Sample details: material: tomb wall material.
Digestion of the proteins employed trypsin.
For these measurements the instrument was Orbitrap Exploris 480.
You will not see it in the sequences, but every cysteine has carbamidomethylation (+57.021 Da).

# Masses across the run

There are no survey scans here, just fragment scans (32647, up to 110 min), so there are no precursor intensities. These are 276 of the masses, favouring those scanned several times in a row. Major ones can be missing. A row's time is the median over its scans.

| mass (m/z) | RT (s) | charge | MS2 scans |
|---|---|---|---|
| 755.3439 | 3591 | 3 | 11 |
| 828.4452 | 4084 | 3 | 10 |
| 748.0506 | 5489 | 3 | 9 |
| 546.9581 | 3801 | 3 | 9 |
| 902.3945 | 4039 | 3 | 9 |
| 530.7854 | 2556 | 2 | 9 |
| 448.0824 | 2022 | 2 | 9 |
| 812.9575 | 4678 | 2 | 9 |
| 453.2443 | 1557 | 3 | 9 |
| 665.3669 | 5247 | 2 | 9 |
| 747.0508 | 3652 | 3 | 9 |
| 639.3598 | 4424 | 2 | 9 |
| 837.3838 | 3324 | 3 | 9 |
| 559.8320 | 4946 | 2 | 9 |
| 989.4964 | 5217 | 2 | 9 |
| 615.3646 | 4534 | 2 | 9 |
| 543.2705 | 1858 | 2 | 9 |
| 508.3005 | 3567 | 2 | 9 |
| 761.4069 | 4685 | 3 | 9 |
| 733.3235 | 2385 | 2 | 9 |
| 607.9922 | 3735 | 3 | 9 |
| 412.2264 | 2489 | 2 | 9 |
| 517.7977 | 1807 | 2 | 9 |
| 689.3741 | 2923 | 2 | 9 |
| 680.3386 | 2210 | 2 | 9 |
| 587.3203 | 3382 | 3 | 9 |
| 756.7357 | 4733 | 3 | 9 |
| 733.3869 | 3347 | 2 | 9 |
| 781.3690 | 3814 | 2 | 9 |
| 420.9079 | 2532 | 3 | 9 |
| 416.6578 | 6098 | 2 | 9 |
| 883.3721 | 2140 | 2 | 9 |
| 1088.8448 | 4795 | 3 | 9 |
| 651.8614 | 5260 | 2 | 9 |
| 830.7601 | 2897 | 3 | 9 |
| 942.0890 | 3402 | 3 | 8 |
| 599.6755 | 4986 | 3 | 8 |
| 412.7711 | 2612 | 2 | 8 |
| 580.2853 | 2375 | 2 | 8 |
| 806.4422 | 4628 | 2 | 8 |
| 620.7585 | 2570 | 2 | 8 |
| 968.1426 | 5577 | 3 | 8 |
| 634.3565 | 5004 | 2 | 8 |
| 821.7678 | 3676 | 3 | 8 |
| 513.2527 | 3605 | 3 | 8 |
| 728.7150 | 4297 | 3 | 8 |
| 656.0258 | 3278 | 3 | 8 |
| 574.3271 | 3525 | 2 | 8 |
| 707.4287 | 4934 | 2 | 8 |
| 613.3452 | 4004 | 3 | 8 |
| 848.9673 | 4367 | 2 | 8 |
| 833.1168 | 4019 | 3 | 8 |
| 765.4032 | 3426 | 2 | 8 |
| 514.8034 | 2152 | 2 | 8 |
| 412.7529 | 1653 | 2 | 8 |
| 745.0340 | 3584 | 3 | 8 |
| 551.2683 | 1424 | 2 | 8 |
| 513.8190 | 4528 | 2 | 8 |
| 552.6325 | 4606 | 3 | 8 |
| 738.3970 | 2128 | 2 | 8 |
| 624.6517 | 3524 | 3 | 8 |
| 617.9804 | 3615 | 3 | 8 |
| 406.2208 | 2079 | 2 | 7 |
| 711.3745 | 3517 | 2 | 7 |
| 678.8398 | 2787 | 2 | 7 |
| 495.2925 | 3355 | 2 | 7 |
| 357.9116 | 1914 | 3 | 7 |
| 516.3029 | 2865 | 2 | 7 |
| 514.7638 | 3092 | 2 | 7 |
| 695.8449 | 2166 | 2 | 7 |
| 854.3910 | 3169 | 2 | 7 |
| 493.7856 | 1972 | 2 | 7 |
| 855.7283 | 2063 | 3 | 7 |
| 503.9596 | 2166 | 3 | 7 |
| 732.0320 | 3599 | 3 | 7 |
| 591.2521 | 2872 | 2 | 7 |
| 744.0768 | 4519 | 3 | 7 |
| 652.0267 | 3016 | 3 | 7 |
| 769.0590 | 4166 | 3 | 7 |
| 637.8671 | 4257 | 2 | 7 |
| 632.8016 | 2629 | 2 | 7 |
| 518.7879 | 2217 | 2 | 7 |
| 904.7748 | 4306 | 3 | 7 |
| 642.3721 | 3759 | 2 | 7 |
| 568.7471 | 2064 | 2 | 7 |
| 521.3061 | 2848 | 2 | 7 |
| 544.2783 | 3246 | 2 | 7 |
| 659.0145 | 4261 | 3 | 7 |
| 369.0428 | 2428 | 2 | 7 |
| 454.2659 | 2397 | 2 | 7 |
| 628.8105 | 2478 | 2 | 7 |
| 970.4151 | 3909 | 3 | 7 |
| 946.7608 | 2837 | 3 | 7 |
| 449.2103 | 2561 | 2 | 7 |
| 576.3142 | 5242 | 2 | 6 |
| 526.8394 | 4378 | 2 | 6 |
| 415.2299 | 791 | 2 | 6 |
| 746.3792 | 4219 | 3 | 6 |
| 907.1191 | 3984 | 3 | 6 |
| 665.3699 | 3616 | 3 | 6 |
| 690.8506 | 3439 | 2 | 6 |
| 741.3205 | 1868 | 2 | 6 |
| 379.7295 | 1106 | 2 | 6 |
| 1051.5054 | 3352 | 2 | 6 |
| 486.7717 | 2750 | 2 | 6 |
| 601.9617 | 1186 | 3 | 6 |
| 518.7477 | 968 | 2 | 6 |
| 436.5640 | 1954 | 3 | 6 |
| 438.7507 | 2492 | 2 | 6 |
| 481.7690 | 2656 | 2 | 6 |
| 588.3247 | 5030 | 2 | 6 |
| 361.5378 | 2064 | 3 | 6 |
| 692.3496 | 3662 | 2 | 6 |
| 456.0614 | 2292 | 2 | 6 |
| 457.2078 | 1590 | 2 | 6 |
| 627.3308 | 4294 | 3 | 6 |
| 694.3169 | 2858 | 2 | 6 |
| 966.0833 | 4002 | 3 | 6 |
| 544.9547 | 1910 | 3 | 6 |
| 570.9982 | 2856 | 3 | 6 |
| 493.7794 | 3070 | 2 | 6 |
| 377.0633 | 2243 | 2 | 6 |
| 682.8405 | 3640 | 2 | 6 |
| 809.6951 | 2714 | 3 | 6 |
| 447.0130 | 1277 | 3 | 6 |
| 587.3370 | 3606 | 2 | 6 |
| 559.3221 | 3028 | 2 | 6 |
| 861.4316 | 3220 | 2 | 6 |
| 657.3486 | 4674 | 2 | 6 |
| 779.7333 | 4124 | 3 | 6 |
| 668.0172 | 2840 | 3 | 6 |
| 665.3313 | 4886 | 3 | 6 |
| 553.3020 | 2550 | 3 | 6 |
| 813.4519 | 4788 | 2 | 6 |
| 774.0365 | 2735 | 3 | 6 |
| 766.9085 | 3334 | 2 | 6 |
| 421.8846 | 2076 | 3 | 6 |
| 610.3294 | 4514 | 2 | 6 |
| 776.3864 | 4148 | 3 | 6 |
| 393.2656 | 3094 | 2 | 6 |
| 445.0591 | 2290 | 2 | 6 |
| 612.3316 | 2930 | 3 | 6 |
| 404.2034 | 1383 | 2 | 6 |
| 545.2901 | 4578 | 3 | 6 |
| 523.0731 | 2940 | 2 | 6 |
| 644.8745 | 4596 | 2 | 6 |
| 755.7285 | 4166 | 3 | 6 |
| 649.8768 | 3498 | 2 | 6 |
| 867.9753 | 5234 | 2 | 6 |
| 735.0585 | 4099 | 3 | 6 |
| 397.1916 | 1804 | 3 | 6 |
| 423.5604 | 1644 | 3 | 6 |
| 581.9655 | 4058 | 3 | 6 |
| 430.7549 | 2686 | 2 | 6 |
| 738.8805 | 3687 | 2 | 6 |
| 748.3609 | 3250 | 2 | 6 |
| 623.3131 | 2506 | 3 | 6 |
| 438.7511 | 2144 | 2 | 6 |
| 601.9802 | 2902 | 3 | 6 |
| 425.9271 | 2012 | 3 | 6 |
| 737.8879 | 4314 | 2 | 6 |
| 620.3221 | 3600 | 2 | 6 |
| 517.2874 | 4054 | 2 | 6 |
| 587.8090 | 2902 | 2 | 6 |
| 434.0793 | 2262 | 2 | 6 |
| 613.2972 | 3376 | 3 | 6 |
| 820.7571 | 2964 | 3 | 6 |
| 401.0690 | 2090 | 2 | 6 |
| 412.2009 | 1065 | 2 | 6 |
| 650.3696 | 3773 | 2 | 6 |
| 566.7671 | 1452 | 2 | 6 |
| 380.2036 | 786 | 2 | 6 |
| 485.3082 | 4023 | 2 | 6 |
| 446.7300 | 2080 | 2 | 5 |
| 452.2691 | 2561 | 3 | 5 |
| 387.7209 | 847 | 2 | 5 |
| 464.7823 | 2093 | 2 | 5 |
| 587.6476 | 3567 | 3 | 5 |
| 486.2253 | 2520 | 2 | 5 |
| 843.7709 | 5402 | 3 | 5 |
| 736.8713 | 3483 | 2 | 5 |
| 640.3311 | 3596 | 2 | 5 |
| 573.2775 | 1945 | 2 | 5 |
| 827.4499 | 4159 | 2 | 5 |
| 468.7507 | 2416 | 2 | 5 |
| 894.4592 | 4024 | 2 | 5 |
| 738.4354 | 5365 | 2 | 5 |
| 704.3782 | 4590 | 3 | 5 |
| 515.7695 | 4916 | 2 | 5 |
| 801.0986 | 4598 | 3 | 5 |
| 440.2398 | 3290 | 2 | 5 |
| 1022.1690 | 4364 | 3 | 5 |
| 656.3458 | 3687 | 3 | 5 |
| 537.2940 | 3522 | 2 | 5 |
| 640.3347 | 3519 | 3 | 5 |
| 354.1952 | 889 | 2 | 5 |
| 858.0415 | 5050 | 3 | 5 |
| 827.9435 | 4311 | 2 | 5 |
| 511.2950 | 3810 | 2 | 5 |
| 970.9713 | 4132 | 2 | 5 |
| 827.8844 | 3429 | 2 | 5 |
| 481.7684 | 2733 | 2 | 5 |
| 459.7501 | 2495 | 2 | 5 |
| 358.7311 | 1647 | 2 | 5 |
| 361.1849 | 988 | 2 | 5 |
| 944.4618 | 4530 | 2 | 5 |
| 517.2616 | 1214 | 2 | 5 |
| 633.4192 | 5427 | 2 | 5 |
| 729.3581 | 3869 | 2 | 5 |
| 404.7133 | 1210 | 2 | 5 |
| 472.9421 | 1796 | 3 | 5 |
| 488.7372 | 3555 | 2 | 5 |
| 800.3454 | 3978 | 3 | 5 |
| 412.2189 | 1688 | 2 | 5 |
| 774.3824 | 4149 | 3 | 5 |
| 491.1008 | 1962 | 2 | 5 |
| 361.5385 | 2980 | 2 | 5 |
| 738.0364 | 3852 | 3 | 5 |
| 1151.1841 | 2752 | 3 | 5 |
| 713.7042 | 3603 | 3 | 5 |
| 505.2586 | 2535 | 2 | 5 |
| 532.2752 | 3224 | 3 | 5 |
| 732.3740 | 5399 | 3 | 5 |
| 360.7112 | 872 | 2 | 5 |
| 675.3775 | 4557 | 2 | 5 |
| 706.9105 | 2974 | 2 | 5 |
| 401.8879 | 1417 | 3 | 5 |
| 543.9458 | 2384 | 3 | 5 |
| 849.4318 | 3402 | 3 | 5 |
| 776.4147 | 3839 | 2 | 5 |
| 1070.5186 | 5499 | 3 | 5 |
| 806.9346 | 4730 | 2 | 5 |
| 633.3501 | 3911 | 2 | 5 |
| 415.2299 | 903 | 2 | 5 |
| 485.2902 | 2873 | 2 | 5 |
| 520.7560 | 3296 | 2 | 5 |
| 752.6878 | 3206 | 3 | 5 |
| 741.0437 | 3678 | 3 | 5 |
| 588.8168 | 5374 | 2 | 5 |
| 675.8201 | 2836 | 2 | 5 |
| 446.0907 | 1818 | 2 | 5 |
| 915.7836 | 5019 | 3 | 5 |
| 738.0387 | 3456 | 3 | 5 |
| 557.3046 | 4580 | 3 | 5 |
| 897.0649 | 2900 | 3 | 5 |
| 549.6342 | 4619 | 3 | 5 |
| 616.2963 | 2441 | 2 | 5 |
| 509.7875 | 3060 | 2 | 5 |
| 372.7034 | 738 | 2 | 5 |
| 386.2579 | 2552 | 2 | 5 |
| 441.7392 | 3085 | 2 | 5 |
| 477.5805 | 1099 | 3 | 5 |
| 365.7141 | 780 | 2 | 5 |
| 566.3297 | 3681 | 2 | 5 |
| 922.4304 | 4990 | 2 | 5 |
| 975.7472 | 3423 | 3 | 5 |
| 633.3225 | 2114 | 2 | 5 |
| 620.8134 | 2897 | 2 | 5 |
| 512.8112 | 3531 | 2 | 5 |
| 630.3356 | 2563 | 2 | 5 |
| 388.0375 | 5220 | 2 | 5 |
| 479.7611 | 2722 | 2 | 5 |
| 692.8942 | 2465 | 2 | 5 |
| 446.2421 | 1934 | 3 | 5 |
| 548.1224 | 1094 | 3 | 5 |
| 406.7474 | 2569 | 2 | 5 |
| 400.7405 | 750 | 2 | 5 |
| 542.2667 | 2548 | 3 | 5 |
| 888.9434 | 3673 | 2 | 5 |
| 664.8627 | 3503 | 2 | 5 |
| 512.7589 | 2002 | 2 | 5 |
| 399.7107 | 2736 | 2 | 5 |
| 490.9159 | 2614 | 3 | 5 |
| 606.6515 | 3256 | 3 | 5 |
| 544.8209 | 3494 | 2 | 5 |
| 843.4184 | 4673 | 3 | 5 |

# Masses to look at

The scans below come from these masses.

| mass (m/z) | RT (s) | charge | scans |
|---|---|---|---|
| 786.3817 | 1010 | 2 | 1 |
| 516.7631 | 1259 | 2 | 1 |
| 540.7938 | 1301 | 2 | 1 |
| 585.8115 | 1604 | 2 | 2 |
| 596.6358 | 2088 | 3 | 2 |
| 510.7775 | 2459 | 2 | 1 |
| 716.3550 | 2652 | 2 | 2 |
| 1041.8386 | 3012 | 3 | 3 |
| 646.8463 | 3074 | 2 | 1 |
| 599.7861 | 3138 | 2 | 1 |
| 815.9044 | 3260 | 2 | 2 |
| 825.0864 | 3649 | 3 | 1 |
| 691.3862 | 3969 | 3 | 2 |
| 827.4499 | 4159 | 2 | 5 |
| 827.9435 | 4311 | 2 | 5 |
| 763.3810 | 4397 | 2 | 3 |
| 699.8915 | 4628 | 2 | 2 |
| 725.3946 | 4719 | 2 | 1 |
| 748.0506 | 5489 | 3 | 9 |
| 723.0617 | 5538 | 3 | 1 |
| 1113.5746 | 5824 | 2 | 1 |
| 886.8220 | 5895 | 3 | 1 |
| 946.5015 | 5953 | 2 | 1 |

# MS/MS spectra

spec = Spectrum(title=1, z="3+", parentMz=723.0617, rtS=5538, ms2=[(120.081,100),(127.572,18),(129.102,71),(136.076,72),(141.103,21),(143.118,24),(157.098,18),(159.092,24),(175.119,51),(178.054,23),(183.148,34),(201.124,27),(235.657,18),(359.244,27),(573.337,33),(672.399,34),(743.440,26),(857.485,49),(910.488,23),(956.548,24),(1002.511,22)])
Likeliest peptide: GVGEAGTIASTPAVVNAVVDALR
Estimated confidence: 90%
Fragment ions: 175.12 [y1] | 359.24 [y3] | 573.34 [y5] | 672.40 [y6] | 743.44 [y7] | 857.49 [y8] | 956.55 [y9] | 157.10 [b2] | 129.10 [a2]

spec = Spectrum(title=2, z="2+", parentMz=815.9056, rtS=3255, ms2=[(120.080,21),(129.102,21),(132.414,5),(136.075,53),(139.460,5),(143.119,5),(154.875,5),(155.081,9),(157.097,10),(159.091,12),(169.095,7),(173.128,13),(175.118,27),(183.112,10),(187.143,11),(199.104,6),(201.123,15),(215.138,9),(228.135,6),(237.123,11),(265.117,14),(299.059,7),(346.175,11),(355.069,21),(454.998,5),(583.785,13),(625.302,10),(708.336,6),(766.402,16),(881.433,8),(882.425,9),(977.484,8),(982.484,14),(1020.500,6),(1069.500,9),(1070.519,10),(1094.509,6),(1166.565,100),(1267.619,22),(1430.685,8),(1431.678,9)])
Likeliest peptide: VTYTPSTDFTTEIR
Estimated confidence: 99%
Fragment ions: 175.12 [y1] | 766.40 [y6] | 881.43 [y7] | 982.48 [y8] | 1069.50 [y9] | 1166.57 [y10] | 583.79 [y10²⁺] | 1267.62 [y11] | 1430.69 [y12] | 201.12 [b2] | 625.30 [y11-H2O²⁺] | 183.11 [b2-H2O] | 346.18 [b3-H2O] | 173.13 [a2] | 237.12 [internal-TY-CO] | 265.12 [internal-TY] | 120.08 [imm. F] | 136.08 [imm. Y] | 1431.68 [y12 isotope]

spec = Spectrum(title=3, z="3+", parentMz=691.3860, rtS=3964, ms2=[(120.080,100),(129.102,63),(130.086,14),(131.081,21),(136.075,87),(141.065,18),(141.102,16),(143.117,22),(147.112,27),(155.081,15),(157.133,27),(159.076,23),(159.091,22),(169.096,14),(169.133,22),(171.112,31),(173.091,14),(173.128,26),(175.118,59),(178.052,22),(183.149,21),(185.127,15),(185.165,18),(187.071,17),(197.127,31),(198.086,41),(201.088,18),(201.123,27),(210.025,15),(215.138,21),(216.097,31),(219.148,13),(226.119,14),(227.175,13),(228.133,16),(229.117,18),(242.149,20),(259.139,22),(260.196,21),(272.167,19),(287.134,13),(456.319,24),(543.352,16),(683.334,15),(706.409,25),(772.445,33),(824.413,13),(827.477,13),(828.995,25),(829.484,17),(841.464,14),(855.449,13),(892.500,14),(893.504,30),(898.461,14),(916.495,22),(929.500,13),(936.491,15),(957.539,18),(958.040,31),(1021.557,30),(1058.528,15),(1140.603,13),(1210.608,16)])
Likeliest peptide: ASGAEIGRIPVDSIYSPVLK
Estimated confidence: 99%
Fragment ions: 147.11 [y1] | 260.20 [y2] | 456.32 [y4] | 543.35 [y5] | 706.41 [y6] | 1021.56 [y9] | 772.45 [y14²⁺] | 829.00 [y15²⁺] | 893.50 [y16²⁺] | 957.54 [y18²⁺] | 159.08 [b2] | 216.10 [b3] | 287.13 [b4] | 129.10 [y1-H2O] | 130.09 [y1-NH3] | 141.07 [b2-H2O] | 198.09 [b3-H2O] | 898.46 [b18-NH3²⁺] | 131.08 [a2] | 259.14 [a4] | 136.08 [imm. Y] | 958.04 [y18²⁺ isotope]

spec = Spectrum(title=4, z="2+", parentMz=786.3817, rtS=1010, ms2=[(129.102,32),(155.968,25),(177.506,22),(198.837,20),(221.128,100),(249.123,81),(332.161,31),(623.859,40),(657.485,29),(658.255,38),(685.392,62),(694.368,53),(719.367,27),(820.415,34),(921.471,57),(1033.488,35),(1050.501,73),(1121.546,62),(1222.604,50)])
Likeliest peptide: TFTTAETTTNANTAK
Estimated confidence: 99%
Fragment ions: 719.37 [y7] | 820.42 [y8] | 921.47 [y9] | 1050.50 [y10] | 1121.55 [y11] | 1222.60 [y12] | 249.12 [b2] | 129.10 [y1-H2O] | 1033.49 [y10-NH3] | 332.16 [b3-H2O] | 221.13 [a2]

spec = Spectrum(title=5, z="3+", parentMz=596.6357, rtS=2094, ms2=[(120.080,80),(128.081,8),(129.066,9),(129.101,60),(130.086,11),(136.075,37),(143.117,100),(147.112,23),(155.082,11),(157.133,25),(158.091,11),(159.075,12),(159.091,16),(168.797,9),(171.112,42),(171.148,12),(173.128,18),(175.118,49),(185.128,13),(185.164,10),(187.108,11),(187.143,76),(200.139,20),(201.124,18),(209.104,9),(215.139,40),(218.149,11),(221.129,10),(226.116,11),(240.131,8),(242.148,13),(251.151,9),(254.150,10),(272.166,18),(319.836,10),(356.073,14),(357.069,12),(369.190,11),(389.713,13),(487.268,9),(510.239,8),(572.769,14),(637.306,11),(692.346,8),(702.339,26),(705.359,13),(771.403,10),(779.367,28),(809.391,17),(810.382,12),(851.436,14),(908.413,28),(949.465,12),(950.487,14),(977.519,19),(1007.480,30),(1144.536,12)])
Likeliest peptide: GITISTAHVEYETPNR
Estimated confidence: 99%
Fragment ions: 175.12 [y1] | 487.27 [y4] | 779.37 [y6] | 908.41 [y7] | 1007.48 [y8] | 1144.54 [y9] | 572.77 [y9²⁺] | 702.34 [y12²⁺] | 809.39 [y14²⁺] | 171.11 [b2] | 158.09 [y1-NH3] | 369.19 [y3-NH3] | 254.15 [b3-H2O] | 143.12 [a2] | 136.08 [imm. Y]

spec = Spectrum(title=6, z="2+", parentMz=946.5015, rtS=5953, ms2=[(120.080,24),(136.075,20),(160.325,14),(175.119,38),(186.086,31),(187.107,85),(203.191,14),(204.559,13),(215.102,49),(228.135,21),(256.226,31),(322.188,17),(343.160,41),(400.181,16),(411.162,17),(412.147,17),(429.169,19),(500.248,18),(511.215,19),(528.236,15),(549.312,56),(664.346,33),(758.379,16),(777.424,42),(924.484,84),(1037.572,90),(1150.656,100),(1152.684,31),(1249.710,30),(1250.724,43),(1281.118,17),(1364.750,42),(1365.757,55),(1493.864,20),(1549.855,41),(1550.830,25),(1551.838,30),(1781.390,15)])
Likeliest peptide: DVQGQDVLLFIDNIFR
Estimated confidence: 99%
Fragment ions: 175.12 [y1] | 322.19 [y2] | 549.31 [y4] | 664.35 [y5] | 777.42 [y6] | 924.48 [y7] | 1037.57 [y8] | 1150.66 [y9] | 1249.71 [y10] | 1364.75 [y11] | 215.10 [b2] | 343.16 [b3] | 400.18 [b4] | 528.24 [b5] | 511.22 [b5-NH3] | 187.11 [a2] | 500.25 [a5] | 186.09 [internal-QG] | 228.14 [internal-VQ] | 429.17 [internal-QGQD] | 120.08 [imm. F] | 1250.72 [y10 isotope] | 1365.76 [y11 isotope]

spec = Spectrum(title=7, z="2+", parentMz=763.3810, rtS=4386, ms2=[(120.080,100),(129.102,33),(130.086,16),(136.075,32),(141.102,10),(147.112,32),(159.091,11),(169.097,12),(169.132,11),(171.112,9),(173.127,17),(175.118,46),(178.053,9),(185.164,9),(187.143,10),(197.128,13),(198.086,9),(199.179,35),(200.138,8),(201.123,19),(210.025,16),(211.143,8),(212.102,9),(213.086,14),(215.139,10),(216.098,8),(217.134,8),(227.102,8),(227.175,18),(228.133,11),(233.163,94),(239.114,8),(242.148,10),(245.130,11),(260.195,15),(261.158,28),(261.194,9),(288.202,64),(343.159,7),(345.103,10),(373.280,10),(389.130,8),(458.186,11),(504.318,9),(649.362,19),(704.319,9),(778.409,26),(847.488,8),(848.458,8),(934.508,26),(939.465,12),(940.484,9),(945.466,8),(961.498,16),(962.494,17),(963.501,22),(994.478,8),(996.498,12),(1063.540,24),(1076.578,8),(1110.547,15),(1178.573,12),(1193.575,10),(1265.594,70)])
Likeliest peptide: FISDEGVEFVDIR
Estimated confidence: 99%
Fragment ions: 175.12 [y1] | 288.20 [y2] | 649.36 [y5] | 778.41 [y6] | 934.51 [y8] | 1063.54 [y9] | 1178.57 [y10] | 1265.59 [y11] | 261.16 [b2] | 233.16 [a2] | 173.13 [internal-IS-CO] | 201.12 [internal-IS] | 389.13 [internal-SDEG] | 120.08 [imm. F]

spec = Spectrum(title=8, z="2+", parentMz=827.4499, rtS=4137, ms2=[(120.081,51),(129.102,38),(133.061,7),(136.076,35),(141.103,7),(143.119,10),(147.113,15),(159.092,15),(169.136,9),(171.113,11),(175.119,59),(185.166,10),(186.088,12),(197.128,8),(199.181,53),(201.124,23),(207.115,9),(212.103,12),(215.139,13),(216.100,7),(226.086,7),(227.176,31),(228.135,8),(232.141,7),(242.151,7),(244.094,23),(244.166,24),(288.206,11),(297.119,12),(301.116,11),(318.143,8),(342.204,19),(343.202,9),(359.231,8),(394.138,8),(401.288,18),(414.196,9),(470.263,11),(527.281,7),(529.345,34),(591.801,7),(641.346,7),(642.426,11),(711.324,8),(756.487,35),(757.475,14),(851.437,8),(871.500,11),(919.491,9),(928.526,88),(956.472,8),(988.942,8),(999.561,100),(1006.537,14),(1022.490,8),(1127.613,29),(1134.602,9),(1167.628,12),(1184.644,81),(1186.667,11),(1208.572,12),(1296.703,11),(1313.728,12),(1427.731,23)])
Likeliest peptide: LLDQGQAGDNIGALIR
Estimated confidence: 99%
Fragment ions: 175.12 [y1] | 288.21 [y2] | 401.29 [y3] | 529.35 [y5] | 642.43 [y6] | 871.50 [y8] | 928.53 [y9] | 999.56 [y10] | 1127.61 [y11] | 1184.64 [y12] | 1427.73 [y14] | 227.18 [b2] | 342.20 [b3] | 470.26 [b4] | 527.28 [b5] | 1167.63 [y12-NH3] | 199.18 [a2] | 143.12 [internal-IG-CO] | 171.11 [internal-IG] | 186.09 [internal-QG] | 216.10 [internal-DQ-CO] | 228.14 [internal-NI] | 242.15 [internal-IGA] | 244.09 [internal-DQ] | 301.12 [internal-DQG]

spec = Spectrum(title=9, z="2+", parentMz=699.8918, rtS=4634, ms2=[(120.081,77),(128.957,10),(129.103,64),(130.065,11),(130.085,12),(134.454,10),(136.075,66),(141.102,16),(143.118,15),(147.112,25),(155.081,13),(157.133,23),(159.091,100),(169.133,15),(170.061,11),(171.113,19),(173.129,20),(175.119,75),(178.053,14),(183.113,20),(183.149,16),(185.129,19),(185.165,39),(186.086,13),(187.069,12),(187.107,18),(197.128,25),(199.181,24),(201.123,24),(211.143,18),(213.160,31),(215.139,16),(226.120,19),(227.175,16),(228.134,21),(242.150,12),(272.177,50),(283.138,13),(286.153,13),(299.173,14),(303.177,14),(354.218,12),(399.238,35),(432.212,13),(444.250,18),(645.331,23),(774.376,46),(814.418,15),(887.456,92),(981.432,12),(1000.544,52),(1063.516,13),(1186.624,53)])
Likeliest peptide: none found

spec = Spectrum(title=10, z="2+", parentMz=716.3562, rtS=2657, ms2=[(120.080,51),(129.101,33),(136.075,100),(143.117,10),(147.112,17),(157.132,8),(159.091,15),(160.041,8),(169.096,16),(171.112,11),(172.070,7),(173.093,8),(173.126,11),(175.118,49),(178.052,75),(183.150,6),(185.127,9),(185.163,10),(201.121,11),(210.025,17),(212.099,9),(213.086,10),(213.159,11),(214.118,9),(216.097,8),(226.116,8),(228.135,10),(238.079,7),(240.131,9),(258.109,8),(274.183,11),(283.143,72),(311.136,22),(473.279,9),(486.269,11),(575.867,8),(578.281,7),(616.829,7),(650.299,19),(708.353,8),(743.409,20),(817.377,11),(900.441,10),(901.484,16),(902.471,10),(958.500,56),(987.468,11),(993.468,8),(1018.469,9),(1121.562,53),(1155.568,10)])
Likeliest peptide: unknown

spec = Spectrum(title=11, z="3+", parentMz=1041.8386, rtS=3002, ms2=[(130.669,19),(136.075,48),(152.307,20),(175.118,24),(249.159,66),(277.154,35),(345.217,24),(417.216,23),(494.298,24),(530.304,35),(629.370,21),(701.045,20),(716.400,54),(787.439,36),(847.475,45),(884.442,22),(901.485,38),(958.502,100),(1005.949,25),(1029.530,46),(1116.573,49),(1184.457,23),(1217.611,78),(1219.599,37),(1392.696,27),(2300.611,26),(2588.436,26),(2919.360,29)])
Likeliest peptide: no confident match

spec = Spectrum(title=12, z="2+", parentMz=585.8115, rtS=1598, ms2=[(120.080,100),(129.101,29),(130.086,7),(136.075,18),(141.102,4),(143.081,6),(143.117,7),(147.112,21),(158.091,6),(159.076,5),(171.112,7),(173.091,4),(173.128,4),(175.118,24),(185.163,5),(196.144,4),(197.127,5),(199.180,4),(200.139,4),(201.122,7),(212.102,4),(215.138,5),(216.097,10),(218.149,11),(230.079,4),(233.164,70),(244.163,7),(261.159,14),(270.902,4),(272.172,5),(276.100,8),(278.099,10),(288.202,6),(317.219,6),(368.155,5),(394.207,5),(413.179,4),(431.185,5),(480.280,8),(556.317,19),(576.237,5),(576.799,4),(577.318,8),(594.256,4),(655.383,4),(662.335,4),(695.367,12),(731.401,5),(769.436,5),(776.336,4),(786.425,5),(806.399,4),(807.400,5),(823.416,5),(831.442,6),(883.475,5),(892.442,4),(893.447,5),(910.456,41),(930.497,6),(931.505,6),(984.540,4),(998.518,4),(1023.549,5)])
Likeliest peptide: FLSQNTYVAK
Estimated confidence: 99%
Fragment ions: 147.11 [y1] | 218.15 [y2] | 317.22 [y3] | 480.28 [y4] | 695.37 [y6] | 823.42 [y7] | 910.46 [y8] | 1023.55 [y9] | 261.16 [b2] | 129.10 [y1-H2O] | 130.09 [y1-NH3] | 200.14 [y2-H2O] | 201.12 [y2-NH3] | 806.40 [y7-NH3] | 892.44 [y8-H2O] | 893.45 [y8-NH3] | 233.16 [a2] | 576.80 [p-H2O²⁺] | 143.12 [internal-VA-CO] | 171.11 [internal-VA] | 216.10 [internal-SQ] | 431.19 [internal-SQNT] | 120.08 [imm. F] | 136.08 [imm. Y]

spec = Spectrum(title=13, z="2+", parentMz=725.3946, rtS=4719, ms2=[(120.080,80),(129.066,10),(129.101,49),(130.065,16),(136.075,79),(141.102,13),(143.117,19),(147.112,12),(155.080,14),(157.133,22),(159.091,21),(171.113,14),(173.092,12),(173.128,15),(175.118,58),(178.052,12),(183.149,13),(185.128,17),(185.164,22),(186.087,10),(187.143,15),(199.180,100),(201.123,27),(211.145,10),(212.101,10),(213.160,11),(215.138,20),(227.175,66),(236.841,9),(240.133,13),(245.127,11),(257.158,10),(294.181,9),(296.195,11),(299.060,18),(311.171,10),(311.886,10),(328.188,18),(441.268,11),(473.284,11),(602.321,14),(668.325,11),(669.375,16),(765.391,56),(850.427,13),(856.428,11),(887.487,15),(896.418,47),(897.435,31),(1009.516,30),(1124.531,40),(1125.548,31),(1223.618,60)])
Likeliest peptide: LIVDLMYEGGIAR
Estimated confidence: 98%
Fragment ions: 175.12 [y1] | 473.28 [y5] | 602.32 [y6] | 765.39 [y7] | 896.42 [y8] | 1009.52 [y9] | 1124.53 [y10] | 1223.62 [y11] | 227.18 [b2] | 441.27 [b4] | 199.18 [a2] | 143.12 [internal-GI-CO] | 157.13 [internal-IA-CO] | 171.11 [internal-GI] | 185.13 [internal-IA] | 185.16 [internal-IV-CO] | 213.16 [internal-IV] | 328.19 [internal-IVD] | 136.08 [imm. Y]

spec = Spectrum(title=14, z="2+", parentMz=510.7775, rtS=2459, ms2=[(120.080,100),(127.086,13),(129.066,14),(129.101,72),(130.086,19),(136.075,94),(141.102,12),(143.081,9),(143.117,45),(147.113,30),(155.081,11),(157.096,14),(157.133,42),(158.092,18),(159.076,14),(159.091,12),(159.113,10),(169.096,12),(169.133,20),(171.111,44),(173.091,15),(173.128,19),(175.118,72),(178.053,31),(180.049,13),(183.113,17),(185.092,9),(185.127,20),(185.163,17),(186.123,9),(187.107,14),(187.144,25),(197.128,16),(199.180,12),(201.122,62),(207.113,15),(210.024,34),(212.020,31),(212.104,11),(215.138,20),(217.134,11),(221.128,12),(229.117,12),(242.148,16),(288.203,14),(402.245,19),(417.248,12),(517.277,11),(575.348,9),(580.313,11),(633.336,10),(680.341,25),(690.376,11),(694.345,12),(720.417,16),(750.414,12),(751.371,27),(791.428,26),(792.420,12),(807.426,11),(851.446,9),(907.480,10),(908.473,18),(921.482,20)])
Likeliest peptide: not identified

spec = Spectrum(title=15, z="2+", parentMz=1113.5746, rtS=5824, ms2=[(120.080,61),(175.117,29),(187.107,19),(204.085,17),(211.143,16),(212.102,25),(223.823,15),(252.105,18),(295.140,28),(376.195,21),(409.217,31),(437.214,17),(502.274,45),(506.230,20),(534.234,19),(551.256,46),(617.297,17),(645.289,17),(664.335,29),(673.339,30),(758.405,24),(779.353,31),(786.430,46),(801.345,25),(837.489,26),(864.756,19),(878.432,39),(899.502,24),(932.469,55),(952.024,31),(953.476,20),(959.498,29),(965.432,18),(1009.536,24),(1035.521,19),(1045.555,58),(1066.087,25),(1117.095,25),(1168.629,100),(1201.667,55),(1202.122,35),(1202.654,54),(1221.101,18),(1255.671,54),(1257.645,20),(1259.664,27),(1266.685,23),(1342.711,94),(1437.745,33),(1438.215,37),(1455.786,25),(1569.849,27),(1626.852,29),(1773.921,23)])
Likeliest peptide: FFASFGNLSSPTAILGNPMVR
Estimated confidence: 99%
Fragment ions: 175.12 [y1] | 502.27 [y4] | 673.34 [y6] | 786.43 [y7] | 899.50 [y8] | 1168.63 [y11] | 1255.67 [y12] | 1342.71 [y13] | 1455.79 [y14] | 1569.85 [y15] | 1626.85 [y16] | 1773.92 [y17] | 295.14 [b2] | 120.08 [imm. F]

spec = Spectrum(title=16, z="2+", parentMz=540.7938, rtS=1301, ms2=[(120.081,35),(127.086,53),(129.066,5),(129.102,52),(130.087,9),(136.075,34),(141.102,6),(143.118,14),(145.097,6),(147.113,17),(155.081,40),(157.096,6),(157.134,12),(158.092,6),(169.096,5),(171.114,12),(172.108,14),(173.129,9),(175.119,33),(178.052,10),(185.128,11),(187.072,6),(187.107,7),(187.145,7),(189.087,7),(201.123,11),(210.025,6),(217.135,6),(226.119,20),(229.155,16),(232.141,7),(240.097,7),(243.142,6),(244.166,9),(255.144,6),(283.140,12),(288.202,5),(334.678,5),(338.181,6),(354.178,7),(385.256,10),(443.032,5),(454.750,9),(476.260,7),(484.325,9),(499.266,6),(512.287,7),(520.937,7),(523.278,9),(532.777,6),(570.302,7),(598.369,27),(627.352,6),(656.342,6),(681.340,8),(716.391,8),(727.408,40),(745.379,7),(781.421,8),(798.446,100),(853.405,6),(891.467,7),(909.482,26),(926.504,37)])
Likeliest peptide: GPQAENVRPL
Estimated confidence: 99%
Fragment ions: 229.16 [y2] | 385.26 [y3] | 484.33 [y4] | 598.37 [y5] | 727.41 [y6] | 798.45 [y7] | 926.50 [y8] | 512.29 [y9²⁺] | 155.08 [b2] | 283.14 [b3] | 354.18 [b4] | 781.42 [y7-NH3] | 909.48 [y8-NH3] | 454.75 [y8-H2O²⁺] | 127.09 [a2] | 255.14 [a3] | 226.12 [internal-PQ] | 499.27 [internal-ENVR]

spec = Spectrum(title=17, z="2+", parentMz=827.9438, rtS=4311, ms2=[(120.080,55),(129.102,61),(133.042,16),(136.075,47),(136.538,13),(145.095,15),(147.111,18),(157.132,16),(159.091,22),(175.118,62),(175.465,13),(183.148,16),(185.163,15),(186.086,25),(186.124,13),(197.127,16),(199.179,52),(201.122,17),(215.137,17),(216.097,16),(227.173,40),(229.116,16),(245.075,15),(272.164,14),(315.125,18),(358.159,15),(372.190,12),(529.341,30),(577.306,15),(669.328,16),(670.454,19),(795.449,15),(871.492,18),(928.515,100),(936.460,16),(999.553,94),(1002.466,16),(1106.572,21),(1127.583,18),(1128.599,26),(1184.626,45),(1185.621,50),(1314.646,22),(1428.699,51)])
Compared with scan 8, the neutral mass is about 0.99 Da heavier. The peaks in common include that scan's b2, y1, y5, y8, y9 and y10. Moved by the same mass: scan 8's y11 to 1128.60, y12 to 1185.62, y14 to 1428.70.
Likeliest peptide: LLDQGQ(deam)AGDNIGALIR
Estimated confidence: 90%
Not ruled out: LLDQ(deam)GQAGDNIGALIR (5%)
Fragment ions for the first candidate: 175.12 [y1] | 529.34 [y5] | 871.49 [y8] | 928.52 [y9] | 999.55 [y10] | 1128.60 [y11] | 1185.62 [y12] | 1428.70 [y14] | 227.17 [b2] | 199.18 [a2] | 186.09 [internal-QG] | 201.12 [internal-LD-CO] | 229.12 [internal-LD] | 315.13 [internal-QGQ(deam)]

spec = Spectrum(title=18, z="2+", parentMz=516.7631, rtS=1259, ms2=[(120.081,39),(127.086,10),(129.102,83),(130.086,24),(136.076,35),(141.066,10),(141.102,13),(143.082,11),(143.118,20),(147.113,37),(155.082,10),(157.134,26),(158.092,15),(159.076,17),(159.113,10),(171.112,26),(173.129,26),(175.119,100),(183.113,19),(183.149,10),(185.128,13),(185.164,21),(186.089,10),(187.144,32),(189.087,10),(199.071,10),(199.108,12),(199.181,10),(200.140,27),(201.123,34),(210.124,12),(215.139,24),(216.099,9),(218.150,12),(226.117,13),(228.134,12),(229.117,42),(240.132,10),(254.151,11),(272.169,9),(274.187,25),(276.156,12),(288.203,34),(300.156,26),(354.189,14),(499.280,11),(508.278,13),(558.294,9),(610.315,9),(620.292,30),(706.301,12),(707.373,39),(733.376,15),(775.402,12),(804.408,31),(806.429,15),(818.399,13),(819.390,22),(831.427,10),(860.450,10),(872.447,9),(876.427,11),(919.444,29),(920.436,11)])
Likeliest peptide: IDALGTDEAK
Estimated confidence: 99%
Fragment ions: 147.11 [y1] | 218.15 [y2] | 620.29 [y6] | 733.38 [y7] | 804.41 [y8] | 919.44 [y9] | 229.12 [b2] | 300.16 [b3] | 129.10 [y1-H2O] | 130.09 [y1-NH3] | 200.14 [y2-H2O] | 201.12 [a2]

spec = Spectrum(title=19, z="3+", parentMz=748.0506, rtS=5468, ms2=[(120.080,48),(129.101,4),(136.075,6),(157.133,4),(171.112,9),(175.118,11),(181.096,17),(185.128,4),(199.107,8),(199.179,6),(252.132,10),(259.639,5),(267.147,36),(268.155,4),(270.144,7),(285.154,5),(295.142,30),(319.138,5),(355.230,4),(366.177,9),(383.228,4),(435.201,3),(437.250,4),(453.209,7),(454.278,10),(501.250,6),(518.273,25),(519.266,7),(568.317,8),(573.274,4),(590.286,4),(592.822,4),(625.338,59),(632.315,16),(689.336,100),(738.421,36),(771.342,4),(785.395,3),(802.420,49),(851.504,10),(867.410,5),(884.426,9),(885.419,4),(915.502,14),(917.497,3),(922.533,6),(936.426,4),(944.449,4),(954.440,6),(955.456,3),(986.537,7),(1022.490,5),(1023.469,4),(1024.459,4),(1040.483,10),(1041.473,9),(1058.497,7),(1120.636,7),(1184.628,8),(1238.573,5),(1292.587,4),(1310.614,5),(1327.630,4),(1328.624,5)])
Compared with scan 15, this peptide measures about 16.00 Da heavier. The peaks in common include that scan's b2 and y1. Moved by the same mass: that scan's y4 to 518.27, y6 to 689.34, y7 to 802.42, y8 to 915.50, y11 to 1184.63.
Likeliest peptide: FFASFGNLSSPTAILGNPM(ox)VR
Estimated confidence: 99%
Fragment ions: 175.12 [y1] | 518.27 [y4] | 259.64 [y4²⁺] | 632.32 [y5] | 689.34 [y6] | 802.42 [y7] | 915.50 [y8] | 986.54 [y9] | 1184.63 [y11] | 592.82 [y11²⁺] | 295.14 [b2] | 366.18 [b3] | 453.21 [b4] | 771.34 [b7] | 884.43 [b8] | 1058.50 [b10] | 1327.63 [b13] | 454.28 [y4-CH4SO] | 501.25 [y4-NH3] | 568.32 [y5-CH4SO] | 625.34 [y6-CH4SO] | 738.42 [y7-CH4SO] | 785.40 [y7-NH3] | 851.50 [y8-CH4SO] | 1120.64 [y11-CH4SO] | 435.20 [b4-H2O] | 1040.48 [b10-H2O] | 1238.57 [b12-H2O] | 267.15 [a2] | 157.13 [internal-AI-CO] | 171.11 [internal-LG] | 181.10 [internal-PT-H2O] | 185.13 [internal-AI] | 199.11 [internal-PT] | 252.13 [internal-PTA-H2O] | 270.14 [internal-PTA] | 285.15 [internal-GNL] | 319.14 [internal-FGN] | 355.23 [internal-AILG] | 383.23 [internal-PTAI] | 120.08 [imm. F] | 1328.62 [b13 isotope]

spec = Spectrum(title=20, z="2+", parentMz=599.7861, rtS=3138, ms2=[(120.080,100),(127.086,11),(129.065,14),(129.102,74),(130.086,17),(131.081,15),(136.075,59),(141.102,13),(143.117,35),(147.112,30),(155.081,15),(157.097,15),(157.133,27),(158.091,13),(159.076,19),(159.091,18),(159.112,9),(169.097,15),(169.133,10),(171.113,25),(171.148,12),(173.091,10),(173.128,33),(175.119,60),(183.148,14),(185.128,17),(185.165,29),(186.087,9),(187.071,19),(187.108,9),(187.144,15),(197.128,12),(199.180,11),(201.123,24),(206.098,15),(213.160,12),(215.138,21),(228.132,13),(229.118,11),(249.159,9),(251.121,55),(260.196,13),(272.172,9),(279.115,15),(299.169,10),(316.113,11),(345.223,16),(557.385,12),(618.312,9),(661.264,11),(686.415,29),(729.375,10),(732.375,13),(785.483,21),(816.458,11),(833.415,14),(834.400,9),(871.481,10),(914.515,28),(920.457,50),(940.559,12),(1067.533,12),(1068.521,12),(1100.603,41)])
Likeliest peptide: MFSTDDELLK
Estimated confidence: 99%
Fragment ions: 147.11 [y1] | 260.20 [y2] | 732.38 [y6] | 833.42 [y7] | 920.46 [y8] | 1067.53 [y9] | 279.12 [b2] | 129.10 [y1-H2O] | 130.09 [y1-NH3] | 251.12 [a2] | 120.08 [imm. F]

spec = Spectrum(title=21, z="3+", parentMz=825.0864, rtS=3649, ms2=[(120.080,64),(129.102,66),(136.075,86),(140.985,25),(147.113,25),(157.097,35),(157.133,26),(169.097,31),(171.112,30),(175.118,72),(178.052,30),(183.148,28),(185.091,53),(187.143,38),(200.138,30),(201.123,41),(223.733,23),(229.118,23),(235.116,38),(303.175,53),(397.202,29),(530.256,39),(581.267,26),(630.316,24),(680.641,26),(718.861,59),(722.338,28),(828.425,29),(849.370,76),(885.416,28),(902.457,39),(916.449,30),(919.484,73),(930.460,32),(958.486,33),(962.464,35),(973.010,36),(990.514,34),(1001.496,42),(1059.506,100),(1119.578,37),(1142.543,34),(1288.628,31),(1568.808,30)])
Likeliest peptide: SPTGEVVPHPALDLPISSEQDQR as its M+1 isotope
Estimated confidence: 90%
Fragment ions: 175.12 [y1] | 303.18 [y2] | 849.37 [y7] | 962.46 [y8] | 1059.51 [y9] | 530.26 [y9²⁺] | 1568.81 [y14] | 185.09 [b2] | 1001.50 [b10] | 157.10 [a2]

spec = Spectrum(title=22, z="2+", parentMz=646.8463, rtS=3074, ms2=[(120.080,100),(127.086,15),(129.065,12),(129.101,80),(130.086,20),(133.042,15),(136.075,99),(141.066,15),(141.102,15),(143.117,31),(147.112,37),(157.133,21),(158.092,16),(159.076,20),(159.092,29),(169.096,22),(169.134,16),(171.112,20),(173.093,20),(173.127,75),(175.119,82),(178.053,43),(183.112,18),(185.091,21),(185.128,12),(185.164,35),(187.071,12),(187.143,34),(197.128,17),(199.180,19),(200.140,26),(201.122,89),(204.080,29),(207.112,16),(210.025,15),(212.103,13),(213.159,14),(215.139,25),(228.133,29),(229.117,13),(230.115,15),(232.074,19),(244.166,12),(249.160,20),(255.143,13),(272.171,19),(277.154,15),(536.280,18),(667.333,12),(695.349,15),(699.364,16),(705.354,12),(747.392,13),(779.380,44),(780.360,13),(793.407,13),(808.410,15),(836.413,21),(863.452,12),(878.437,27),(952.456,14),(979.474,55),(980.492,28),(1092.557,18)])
Likeliest peptide: SLLTVQDYTPR
Estimated confidence: 99%
Fragment ions: 175.12 [y1] | 272.17 [y2] | 536.28 [y4] | 779.38 [y6] | 878.44 [y7] | 979.47 [y8] | 1092.56 [y9] | 201.12 [b2] | 158.09 [y1-NH3] | 255.14 [y2-NH3] | 183.11 [b2-H2O] | 173.13 [a2] | 136.08 [imm. Y]

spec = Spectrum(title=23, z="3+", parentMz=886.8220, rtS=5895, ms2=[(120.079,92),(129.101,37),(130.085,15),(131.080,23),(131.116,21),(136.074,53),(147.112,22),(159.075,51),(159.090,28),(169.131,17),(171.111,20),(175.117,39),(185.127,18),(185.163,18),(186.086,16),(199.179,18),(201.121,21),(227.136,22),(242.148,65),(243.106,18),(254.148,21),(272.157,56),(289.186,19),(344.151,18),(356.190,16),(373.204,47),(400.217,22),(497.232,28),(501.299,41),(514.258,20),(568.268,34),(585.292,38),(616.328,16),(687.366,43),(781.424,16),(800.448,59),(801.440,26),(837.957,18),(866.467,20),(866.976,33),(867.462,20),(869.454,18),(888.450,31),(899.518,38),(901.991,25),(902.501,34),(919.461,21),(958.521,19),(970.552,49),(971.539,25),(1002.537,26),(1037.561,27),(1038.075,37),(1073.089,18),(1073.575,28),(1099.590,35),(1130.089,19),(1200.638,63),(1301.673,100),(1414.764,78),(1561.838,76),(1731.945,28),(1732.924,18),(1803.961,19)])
Likeliest peptide: SALQNAASIAGLFLTTEAIVADKPEK
Estimated confidence: 90%
Fragment ions: 147.11 [y1] | 373.20 [y3] | 501.30 [y4] | 616.33 [y5] | 687.37 [y6] | 899.52 [y8] | 970.55 [y9] | 1099.59 [y10] | 1200.64 [y11] | 1301.67 [y12] | 1414.76 [y13] | 1561.84 [y14] | 781.42 [y14²⁺] | 837.96 [y15²⁺] | 1731.95 [y16] | 866.47 [y16²⁺] | 901.99 [y17²⁺] | 958.52 [y18²⁺] | 1037.56 [y20²⁺] | 1073.09 [y21²⁺] | 1130.09 [y22²⁺] | 159.08 [b2] | 272.16 [b3] | 400.22 [b4] | 514.26 [b5] | 585.29 [b6] | 129.10 [y1-H2O] | 130.09 [y1-NH3] | 242.15 [y4-H2O²⁺] | 254.15 [b3-H2O] | 497.23 [b5-NH3] | 568.27 [b6-NH3] | 131.08 [a2] | 171.11 [internal-GL] | 185.13 [internal-AL] | 186.09 [internal-NA] | 201.12 [internal-SI] | 243.11 [internal-QN] | 344.15 [internal-NAAS] | 356.19 [internal-LQN] | 120.08 [imm. F] | 866.98 [y16²⁺ isotope] | 902.50 [y17²⁺ isotope]

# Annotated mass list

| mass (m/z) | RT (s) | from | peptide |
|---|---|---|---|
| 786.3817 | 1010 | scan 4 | TFTTAETTTNANTAK |
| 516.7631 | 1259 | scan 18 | IDALGTDEAK |
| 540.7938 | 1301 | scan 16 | GPQAENVRPL |
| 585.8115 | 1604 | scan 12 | FLSQNTYVAK |
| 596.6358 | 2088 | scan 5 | GITISTAHVEYETPNR |
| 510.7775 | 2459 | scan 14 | unknown |
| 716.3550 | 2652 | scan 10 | unknown |
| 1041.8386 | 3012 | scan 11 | unknown |
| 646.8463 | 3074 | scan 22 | SLLTVQDYTPR |
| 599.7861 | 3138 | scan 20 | MFSTDDELLK |
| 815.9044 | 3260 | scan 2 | VTYTPSTDFTTEIR |
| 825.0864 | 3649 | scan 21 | SPTGEVVPHPALDLPISSEQDQR as its M+1 isotope |
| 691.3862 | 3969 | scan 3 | ASGAEIGRIPVDSIYSPVLK |
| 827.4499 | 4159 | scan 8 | LLDQGQAGDNIGALIR |
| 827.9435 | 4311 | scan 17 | LLDQGQ(deam)AGDNIGALIR (site uncertain) |
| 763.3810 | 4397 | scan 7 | FISDEGVEFVDIR |
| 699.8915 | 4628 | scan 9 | unknown |
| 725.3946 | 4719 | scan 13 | LIVDLMYEGGIAR |
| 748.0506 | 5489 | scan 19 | FFASFGNLSSPTAILGNPM(ox)VR |
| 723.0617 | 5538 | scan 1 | GVGEAGTIASTPAVVNAVVDALR |
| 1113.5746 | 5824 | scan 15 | FFASFGNLSSPTAILGNPMVR |
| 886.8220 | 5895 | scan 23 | SALQNAASIAGLFLTTEAIVADKPEK |
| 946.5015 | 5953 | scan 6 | DVQGQDVLLFIDNIFR |